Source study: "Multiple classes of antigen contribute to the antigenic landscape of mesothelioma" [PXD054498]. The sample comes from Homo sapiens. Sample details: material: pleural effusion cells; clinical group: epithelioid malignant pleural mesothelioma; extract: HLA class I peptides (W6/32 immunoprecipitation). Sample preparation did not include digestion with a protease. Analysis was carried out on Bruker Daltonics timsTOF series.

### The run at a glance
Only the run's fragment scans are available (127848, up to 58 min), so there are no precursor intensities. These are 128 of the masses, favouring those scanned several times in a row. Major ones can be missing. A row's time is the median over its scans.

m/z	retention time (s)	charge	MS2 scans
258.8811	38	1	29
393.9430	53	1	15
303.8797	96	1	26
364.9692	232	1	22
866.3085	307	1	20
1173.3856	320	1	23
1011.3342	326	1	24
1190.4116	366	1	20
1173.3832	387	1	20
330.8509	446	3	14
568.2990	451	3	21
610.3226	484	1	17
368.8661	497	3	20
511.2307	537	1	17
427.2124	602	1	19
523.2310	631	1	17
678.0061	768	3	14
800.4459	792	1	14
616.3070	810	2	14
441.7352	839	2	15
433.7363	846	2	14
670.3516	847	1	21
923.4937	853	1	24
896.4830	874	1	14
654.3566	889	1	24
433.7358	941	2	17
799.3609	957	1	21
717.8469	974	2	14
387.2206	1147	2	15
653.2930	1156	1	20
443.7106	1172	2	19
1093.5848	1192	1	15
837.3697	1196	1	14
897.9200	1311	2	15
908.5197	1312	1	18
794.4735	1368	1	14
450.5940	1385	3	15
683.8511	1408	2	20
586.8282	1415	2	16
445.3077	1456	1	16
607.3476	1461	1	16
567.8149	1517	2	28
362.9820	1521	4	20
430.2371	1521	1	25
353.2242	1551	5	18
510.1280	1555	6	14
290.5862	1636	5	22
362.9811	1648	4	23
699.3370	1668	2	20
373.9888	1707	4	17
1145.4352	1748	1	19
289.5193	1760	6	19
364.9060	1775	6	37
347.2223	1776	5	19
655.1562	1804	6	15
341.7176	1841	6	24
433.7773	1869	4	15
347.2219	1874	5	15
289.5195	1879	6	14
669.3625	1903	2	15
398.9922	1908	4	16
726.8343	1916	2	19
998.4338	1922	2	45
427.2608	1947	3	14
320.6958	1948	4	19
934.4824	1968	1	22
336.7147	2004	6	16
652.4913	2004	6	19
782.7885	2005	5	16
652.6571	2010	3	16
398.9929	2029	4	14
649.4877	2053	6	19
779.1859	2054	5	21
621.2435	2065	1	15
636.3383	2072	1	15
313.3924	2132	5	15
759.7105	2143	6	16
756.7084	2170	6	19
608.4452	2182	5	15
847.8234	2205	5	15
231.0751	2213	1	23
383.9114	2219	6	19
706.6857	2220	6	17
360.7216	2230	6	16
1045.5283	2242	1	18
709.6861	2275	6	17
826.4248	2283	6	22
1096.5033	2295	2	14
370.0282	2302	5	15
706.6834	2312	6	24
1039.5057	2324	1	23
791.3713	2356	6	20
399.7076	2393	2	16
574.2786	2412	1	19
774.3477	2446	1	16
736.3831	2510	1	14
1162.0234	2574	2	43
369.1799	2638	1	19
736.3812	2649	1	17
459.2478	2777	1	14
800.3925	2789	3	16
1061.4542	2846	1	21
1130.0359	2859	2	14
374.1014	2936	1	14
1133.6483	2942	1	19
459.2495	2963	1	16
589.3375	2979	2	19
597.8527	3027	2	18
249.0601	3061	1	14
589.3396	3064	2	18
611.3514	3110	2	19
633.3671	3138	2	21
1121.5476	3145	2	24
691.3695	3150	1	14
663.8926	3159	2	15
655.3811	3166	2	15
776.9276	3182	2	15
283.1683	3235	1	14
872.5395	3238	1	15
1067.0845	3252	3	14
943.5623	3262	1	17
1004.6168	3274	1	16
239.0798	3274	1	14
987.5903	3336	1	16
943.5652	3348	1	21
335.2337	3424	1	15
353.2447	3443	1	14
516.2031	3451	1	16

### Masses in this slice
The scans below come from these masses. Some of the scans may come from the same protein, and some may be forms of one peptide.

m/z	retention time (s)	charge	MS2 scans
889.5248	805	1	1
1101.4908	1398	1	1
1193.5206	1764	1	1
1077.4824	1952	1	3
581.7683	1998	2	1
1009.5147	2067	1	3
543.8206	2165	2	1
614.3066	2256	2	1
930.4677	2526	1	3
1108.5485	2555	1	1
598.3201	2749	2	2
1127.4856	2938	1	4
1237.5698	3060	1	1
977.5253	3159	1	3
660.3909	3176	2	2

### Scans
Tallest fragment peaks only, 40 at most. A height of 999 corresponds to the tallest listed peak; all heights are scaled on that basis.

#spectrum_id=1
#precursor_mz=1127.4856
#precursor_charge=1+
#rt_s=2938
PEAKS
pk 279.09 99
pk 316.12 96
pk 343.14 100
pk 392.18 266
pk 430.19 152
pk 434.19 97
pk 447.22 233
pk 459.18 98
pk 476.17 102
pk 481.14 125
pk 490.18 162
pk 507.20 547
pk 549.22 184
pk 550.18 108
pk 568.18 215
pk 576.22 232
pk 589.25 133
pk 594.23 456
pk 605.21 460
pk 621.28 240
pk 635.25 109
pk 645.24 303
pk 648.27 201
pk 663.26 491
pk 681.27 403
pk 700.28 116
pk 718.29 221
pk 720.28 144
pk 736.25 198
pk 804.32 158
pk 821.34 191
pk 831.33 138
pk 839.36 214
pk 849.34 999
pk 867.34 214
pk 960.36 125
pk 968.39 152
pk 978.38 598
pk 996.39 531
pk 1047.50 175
Likeliest peptide: DYIDSSWEL [confident, 99%]
Protein: Fermitin family homolog 3 (FERMT3, Q86UX7)
Peak identities: b7-H2O (849.34); b8-H2O (978.38); b4 (507.20); b8 (996.39); b6-H2O (663.26); b5 (594.23); b6 (681.27); b3 (392.18); y5 (621.28); y3 (447.22); b5-H2O (576.22); y6-H2O (718.29); b7 (867.34); internal SSWE (490.18); a8 (968.39); internal DSSW (476.17); b2 (279.09)

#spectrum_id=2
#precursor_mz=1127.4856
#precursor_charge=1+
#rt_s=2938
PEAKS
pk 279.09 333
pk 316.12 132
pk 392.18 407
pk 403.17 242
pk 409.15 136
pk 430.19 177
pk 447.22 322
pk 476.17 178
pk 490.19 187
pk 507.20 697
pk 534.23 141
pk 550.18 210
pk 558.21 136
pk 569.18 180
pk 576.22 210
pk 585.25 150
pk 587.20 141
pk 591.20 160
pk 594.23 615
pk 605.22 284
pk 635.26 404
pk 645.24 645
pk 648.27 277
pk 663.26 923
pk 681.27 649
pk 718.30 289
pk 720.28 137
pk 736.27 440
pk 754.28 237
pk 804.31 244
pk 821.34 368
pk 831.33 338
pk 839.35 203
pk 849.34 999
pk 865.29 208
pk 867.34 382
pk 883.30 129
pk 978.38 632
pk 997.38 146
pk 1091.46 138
The same precursor as scan 1 and at about the same time. The peaks in common include scan 1's b2, b3, b4, b5, b6, b7 and y3.
Likeliest peptide: DYIDSSWEL [confident, 99%]
Protein: Fermitin family homolog 3 (FERMT3, Q86UX7)
Peak identities: b7-H2O (849.34); b6-H2O (663.26); b4 (507.20); b6 (681.27); b8-H2O (978.38); b5 (594.23); b3 (392.18); b7 (867.34); b2 (279.09); y3 (447.22); y6-H2O (718.30); a7 (839.35); internal SSWE (490.19); internal DSSW (476.17); internal WE (316.12)

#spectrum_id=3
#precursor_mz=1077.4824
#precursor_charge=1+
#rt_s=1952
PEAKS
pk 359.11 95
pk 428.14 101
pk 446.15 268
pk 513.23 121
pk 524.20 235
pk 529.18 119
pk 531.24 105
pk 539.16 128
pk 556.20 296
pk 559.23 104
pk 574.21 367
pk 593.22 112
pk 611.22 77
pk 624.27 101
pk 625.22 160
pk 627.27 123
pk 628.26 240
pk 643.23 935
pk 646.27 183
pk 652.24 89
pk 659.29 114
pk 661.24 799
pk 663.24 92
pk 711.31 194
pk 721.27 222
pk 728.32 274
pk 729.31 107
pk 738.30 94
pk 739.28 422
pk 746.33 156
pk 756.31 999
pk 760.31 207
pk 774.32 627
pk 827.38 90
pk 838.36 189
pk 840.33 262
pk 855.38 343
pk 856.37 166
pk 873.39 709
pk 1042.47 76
Likeliest peptide: NEDSQSIVW [confident, 99%]
Protein: Ataxin-10 (ATXN10, Q9UBB4)
Peak identities: b7-H2O (756.31); b6-H2O (643.23); b6 (661.24); b8 (873.39); b7 (774.32); b5 (574.21); b8-H2O (855.38); b5-H2O (556.20); b4 (446.15); b8-NH3 (856.37); a7 (746.33); b4-H2O (428.14); b3 (359.11)

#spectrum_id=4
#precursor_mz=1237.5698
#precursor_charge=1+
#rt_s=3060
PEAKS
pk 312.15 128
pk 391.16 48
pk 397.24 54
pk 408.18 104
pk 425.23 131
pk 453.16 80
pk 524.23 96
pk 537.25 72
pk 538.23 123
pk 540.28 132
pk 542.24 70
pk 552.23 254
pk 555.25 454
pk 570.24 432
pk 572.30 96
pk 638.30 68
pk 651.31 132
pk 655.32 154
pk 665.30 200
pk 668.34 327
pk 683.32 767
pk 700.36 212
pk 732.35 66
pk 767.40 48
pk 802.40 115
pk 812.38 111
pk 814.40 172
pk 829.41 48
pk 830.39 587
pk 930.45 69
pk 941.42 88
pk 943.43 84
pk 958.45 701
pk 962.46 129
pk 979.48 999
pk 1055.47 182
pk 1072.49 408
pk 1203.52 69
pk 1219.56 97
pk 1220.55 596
Likeliest peptide: EEPDVIFQNF [confident, 99%]
Protein: TRAF-type zinc finger domain-containing protein 1 (TRAFD1, O14545)
Peak identities: y8 (979.48); b6 (683.32); b8 (958.45); p-NH3 (1220.55); b7 (830.39); y4 (555.25); b5 (570.24); b9 (1072.49); y5 (668.34); b5-H2O (552.23); internal PDVIFQ (700.36); b6-H2O (665.30); b9-NH3 (1055.47); a6 (655.32); y5-NH3 (651.31); internal PDVI (425.23); y8-NH3 (962.46); internal PDV (312.15); a7 (802.40); b7-H2O (812.38); y3 (408.18); p-H2O (1219.56); internal PDVIF (572.30); b8-NH3 (941.42); a5 (542.24); a8 (930.45); y6 (767.40)

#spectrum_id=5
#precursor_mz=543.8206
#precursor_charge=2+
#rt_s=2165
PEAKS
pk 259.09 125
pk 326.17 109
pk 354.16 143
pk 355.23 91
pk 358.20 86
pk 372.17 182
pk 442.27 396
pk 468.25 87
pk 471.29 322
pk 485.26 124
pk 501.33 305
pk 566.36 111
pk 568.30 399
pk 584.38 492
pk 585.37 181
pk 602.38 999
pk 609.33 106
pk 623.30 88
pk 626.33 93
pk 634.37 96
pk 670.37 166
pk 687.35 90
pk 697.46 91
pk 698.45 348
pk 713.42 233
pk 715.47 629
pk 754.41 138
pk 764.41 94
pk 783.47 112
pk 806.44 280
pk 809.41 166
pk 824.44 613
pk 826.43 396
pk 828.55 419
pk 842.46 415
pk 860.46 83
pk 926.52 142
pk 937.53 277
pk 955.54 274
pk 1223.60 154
Likeliest peptide: EELLTKQLL [confident, 99%]
Protein: BAG family molecular chaperone regulator 5 (BAG5, Q9UL15)
Peak identities: y5 (602.38); y6 (715.47); b7-H2O (824.44); y5-H2O (584.38); y7 (828.55); b7 (842.46); b5-H2O (568.30); internal LTKQ (471.29); y4 (501.33); b8-H2O (937.53); b8 (955.54); b3 (372.17); y5-H2O+i (585.37); b3-H2O (354.16); b2 (259.09); b4 (485.26); y3-H2O (355.23); y6-H2O (697.46); internal TKQ (358.20)

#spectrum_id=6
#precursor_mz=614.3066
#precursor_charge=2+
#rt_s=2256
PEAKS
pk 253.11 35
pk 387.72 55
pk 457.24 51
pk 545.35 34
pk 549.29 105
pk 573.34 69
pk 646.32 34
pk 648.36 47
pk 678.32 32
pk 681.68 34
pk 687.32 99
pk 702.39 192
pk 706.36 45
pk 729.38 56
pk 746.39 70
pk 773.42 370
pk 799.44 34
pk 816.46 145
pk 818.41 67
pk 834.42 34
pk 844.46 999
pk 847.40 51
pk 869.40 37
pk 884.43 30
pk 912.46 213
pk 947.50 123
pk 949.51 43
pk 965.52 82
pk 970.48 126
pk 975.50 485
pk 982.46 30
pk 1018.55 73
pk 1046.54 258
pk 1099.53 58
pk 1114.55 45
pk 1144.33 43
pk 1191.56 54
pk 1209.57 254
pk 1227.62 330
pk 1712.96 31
Likeliest peptide: RFLGVEAAMAY [fairly confident, 95%]
Protein: Serine palmitoyltransferase 2 (SPTLC2, O15270)
Peak identities: b8 (844.46); b9 (975.50); b7 (773.42); p (1227.62); b10 (1046.54); b6 (702.39); a8 (816.46); a9 (947.50); a10 (1018.55); b5 (573.34); a5 (545.35)

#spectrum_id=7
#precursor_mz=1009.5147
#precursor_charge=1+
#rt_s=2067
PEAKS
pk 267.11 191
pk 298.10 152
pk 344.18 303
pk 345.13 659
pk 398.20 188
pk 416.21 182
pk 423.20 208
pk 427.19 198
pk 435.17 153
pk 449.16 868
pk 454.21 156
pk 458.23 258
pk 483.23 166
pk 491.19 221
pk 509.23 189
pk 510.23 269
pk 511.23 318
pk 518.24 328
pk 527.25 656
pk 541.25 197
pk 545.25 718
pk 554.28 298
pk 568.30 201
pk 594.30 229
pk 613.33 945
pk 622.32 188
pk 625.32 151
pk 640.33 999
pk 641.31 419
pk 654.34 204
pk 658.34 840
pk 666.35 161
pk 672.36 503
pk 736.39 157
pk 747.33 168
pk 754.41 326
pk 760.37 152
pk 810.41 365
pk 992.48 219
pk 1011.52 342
Likeliest peptide: TVNTELLGY [fairly confident, 90%]
Protein: Ataxin-10 (ATXN10, Q9UBB4)
Peak identities: b6-H2O (640.33); b6 (658.34); b5 (545.25); b5-H2O (527.25); b6-NH3 (641.31); b8-H2O (810.41); b7-NH3 (754.41); internal TEL (344.18); internal NTEL (458.23); y5 (594.30); p-NH3 (992.48); b4-H2O (398.20); b4 (416.21)

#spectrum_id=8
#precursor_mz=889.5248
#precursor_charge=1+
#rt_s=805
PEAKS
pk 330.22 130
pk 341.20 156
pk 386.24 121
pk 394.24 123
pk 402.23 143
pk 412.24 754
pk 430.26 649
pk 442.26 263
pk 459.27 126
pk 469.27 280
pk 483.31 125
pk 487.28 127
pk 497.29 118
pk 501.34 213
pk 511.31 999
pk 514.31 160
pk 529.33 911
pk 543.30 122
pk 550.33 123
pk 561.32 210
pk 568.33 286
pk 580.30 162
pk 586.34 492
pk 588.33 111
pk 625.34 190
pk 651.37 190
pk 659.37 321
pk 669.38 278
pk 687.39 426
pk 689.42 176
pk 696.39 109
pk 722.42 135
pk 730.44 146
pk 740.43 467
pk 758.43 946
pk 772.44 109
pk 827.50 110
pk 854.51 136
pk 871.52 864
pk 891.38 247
Likeliest peptide: VTKTVGTAL [confident, 99%]
Protein: YTH domain-containing family protein 3 (YTHDF3, Q7Z739)
Peak identities: b5-H2O (511.31); b8 (758.43); b5 (529.33); p-H2O (871.52); b4 (430.26); b8-H2O (740.43); b7 (687.39); b7-H2O (669.38); y5-H2O (442.26); a5 (501.34); y6 (561.32); y7 (689.42); a8 (730.44); y6-H2O (543.30); y8-H2O (772.44)

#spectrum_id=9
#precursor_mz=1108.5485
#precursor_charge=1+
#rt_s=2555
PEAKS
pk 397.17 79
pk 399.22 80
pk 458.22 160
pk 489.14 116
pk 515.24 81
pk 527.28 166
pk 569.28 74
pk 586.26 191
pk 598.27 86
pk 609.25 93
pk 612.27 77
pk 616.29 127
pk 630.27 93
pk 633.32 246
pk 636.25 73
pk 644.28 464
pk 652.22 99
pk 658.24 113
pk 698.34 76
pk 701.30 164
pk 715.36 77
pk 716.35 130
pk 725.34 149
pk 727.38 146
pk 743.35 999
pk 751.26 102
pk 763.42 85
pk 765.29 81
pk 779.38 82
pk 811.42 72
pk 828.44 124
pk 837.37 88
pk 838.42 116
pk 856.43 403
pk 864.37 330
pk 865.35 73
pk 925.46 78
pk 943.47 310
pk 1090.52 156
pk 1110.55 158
Likeliest peptide: SEIQGEVLSF [confident, 99%]
Protein: BAG family molecular chaperone regulator 5 (BAG5, Q9UL15)
Peak identities: b7 (743.35); b6 (644.28); b8 (856.43); b9 (943.47); y6-H2O (633.32); b4 (458.22); b7-H2O (725.34); a6 (616.29); a8 (828.44); b8-H2O (838.42); y7 (779.38); b5 (515.24); internal GEVL (399.22); b9-H2O (925.46); a7 (715.36)

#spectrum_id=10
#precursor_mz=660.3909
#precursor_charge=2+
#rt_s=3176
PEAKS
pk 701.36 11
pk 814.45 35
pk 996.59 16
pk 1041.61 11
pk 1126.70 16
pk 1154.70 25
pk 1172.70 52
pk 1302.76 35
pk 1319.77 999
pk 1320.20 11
Likeliest peptide: RYLRELPLLF [tentative, 60%]
Protein: Transmembrane protein 214 (TMEM214, Q6NUQ4), if the peptide is right
Peak identities: p (1319.77); b6-NH3 (814.45); b9 (1154.70); a9 (1126.70); b5-NH3 (701.36); b8 (1041.61)

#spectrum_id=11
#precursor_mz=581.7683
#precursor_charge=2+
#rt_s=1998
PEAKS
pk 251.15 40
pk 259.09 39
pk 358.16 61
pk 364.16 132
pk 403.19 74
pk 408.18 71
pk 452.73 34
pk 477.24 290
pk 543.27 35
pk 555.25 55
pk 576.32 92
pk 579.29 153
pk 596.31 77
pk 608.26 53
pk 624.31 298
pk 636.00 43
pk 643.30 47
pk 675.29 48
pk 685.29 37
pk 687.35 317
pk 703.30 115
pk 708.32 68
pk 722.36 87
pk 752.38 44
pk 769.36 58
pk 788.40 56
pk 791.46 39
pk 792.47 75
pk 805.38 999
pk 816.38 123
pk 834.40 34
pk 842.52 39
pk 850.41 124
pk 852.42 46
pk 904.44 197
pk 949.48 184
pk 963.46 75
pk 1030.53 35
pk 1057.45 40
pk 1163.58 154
Likeliest peptide: EEVPEHLFY [confident, 99%]
Protein: PH domain leucine-rich repeat-containing protein phosphatase 2 (PHLPP2, Q6ZVD8)
Peak identities: y6 (805.38); internal PEHLF (624.31); internal PEHL (477.24); y7 (904.44); y4 (579.29); internal PEH (364.16); b7-H2O (816.38); b6-H2O (703.30); b8-H2O (963.46); y6^2 (403.19); y5 (708.32); b3 (358.16); internal HL (251.15); b2 (259.09); y7^2 (452.73); b7 (834.40)

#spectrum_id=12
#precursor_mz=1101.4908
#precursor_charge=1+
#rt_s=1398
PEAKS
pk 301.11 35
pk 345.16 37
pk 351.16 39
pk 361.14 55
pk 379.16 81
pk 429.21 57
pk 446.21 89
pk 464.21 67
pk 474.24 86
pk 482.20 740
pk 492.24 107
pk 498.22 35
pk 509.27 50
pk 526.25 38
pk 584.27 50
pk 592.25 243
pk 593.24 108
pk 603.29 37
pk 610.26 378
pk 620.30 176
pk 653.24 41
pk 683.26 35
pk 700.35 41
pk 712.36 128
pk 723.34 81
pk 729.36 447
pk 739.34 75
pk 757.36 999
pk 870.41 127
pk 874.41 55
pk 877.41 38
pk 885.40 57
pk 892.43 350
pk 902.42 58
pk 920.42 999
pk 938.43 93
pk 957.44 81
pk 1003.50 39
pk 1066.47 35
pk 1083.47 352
Likeliest peptide: GSSFIQHYY [confident, 99%]
Protein: Nuclear transport factor 2 (NUTF2, P61970)
Peak identities: b8 (920.42); b7 (757.36); y3 (482.20); a7 (729.36); y4 (610.26); p-H2O (1083.47); a8 (892.43); y4-H2O (592.25); b6 (620.30); y6 (870.41); y4-NH3 (593.24); b5 (492.24); y7 (957.44); y5 (723.34); b4 (379.16); b8-H2O (902.42); a4 (351.16)

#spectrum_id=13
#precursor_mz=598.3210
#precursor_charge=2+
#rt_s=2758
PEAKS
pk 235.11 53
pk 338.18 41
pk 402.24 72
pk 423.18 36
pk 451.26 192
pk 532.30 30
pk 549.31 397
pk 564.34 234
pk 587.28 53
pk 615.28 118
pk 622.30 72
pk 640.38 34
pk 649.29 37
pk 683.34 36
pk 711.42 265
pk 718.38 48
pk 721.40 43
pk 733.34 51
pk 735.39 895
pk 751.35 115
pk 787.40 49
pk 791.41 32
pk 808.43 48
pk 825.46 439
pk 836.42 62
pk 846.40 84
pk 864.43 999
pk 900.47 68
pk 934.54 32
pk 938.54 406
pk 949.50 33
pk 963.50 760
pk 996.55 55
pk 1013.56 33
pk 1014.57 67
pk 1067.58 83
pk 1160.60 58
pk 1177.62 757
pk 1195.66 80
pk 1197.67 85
Likeliest peptide: QELNFLLRY [confident, 99%]
Protein: C-type lectin domain family 2 member D (CLEC2D, Q9UHP7)
Peak identities: y6 (825.46); y7 (938.54); y5 (711.42); y4 (564.34); y3 (451.26); b5-NH3 (615.28); y8 (1067.58); b8 (1014.57); b8-H2O (996.55); y6-NH3 (808.43); y2 (338.18)
Likely interfering peptide: AYVEWFNRL, 2+, precursor 599.30. Ions: y3 (402.24); y4 (549.31); b5 (649.29); y5 (735.39); y6 (864.43); y7 (963.50)

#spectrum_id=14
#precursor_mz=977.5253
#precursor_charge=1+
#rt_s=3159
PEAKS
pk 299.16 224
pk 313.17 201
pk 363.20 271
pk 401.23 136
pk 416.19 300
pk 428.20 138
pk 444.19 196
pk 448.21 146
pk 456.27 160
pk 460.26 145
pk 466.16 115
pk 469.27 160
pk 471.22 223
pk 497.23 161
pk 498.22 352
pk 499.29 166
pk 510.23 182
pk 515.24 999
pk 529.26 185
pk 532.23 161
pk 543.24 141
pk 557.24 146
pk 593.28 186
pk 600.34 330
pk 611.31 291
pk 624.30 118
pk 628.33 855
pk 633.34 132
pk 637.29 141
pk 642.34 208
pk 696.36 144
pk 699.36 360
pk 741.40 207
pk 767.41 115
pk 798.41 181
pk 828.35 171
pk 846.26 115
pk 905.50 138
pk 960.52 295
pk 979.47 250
Likeliest peptide: SEVQAILAF [confident, 99%]
Protein: Fermitin family homolog 3 (FERMT3, Q86UX7)
Peak identities: b5 (515.24); b6 (628.33); b5-NH3 (498.22); a6 (600.34); p-NH3 (960.52); b6-NH3 (611.31); b7 (741.40); b4 (444.19); b5-H2O (497.23)

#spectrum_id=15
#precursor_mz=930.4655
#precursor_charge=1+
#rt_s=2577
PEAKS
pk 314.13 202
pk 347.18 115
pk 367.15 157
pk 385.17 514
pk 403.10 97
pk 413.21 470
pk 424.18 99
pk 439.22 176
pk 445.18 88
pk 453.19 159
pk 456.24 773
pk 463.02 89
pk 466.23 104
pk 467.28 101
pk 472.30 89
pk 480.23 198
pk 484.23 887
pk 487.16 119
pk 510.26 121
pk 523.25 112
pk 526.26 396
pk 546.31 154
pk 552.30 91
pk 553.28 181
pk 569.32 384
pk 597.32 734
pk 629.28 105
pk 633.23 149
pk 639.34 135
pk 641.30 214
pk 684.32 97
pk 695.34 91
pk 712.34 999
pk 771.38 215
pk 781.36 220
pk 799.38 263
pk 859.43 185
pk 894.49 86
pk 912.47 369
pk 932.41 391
Likeliest peptide: APTDVLDSL [confident, 99%]
Protein: Fermitin family homolog 3 (FERMT3, Q86UX7)
Peak identities: b7 (712.34); b5 (484.23); a5 (456.24); b6 (597.32); b4 (385.17); internal PTDV (413.21); a6 (569.32); p-H2O (912.47); b8 (799.38); b8-H2O (781.36); a8 (771.38); internal PTDVLD (641.30); internal PTD (314.13); y8 (859.43); y5 (546.31); b5-H2O (466.23)

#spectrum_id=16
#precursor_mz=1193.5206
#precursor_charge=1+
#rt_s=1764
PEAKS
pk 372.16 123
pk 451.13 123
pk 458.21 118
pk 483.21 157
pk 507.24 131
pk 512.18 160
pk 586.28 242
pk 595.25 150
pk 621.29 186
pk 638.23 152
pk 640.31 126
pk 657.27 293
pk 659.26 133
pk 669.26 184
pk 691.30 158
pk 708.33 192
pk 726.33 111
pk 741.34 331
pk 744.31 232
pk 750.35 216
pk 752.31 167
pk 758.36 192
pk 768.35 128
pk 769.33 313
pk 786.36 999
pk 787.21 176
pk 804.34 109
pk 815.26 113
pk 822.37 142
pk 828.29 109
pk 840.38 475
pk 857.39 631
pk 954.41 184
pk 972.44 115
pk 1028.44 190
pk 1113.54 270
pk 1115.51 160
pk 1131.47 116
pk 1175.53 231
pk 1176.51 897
Likeliest peptide: AEGDISNVANGF [fairly confident, 90%]
Protein: Ataxin-10 (ATXN10, Q9UBB4)
Peak identities: b8 (786.36); p-NH3 (1176.51); b9 (857.39); b9-NH3 (840.38); b8-NH3 (769.33); p-H2O (1175.53); a8 (758.36); y7 (708.33); b11 (1028.44); y6 (621.29); b7-H2O (669.26); b10-NH3 (954.41); y7-NH3 (691.30); y5 (507.24); b8-H2O (768.35)

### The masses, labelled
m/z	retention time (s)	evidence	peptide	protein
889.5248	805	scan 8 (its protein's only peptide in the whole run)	VTKTVGTAL	YTHDF3 (rests on one peptide)
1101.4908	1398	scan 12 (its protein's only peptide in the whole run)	GSSFIQHYY	NUTF2 (rests on one peptide)
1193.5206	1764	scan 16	AEGDISNVANGF	ATXN10
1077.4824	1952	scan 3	NEDSQSIVW	ATXN10
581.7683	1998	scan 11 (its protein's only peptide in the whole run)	EEVPEHLFY	PHLPP2 (rests on one peptide)
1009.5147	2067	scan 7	TVNTELLGY	ATXN10
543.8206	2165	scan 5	EELLTKQLL	BAG5
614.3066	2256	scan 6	RFLGVEAAMAY	SPTLC2
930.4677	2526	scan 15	APTDVLDSL	FERMT3
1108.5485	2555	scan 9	SEIQGEVLSF	BAG5
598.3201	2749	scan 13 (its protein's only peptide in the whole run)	QELNFLLRY	CLEC2D (rests on one peptide)
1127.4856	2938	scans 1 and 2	DYIDSSWEL	FERMT3
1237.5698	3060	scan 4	EEPDVIFQNF	TRAFD1
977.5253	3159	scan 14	SEVQAILAF	FERMT3
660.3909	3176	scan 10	RYLRELPLLF (uncertain)	TMEM214, if the peptide is right

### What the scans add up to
- Scans 1, 2, 14 and 15: 3 peptides of Fermitin family homolog 3 (FERMT3, Q86UX7). These scans cover residues 10-18, 338-346 and 468-476 of its 667 residues.
- Scans 3, 7 and 16: 3 peptides of Ataxin-10 (ATXN10, Q9UBB4). These scans cover residues 146-154, 314-322 and 359-370 of its 475 residues.
- Scans 5 and 9: 2 peptides of BAG family molecular chaperone regulator 5 (BAG5, Q9UL15). These scans cover residues 377-386 and 399-407 of its 447 residues.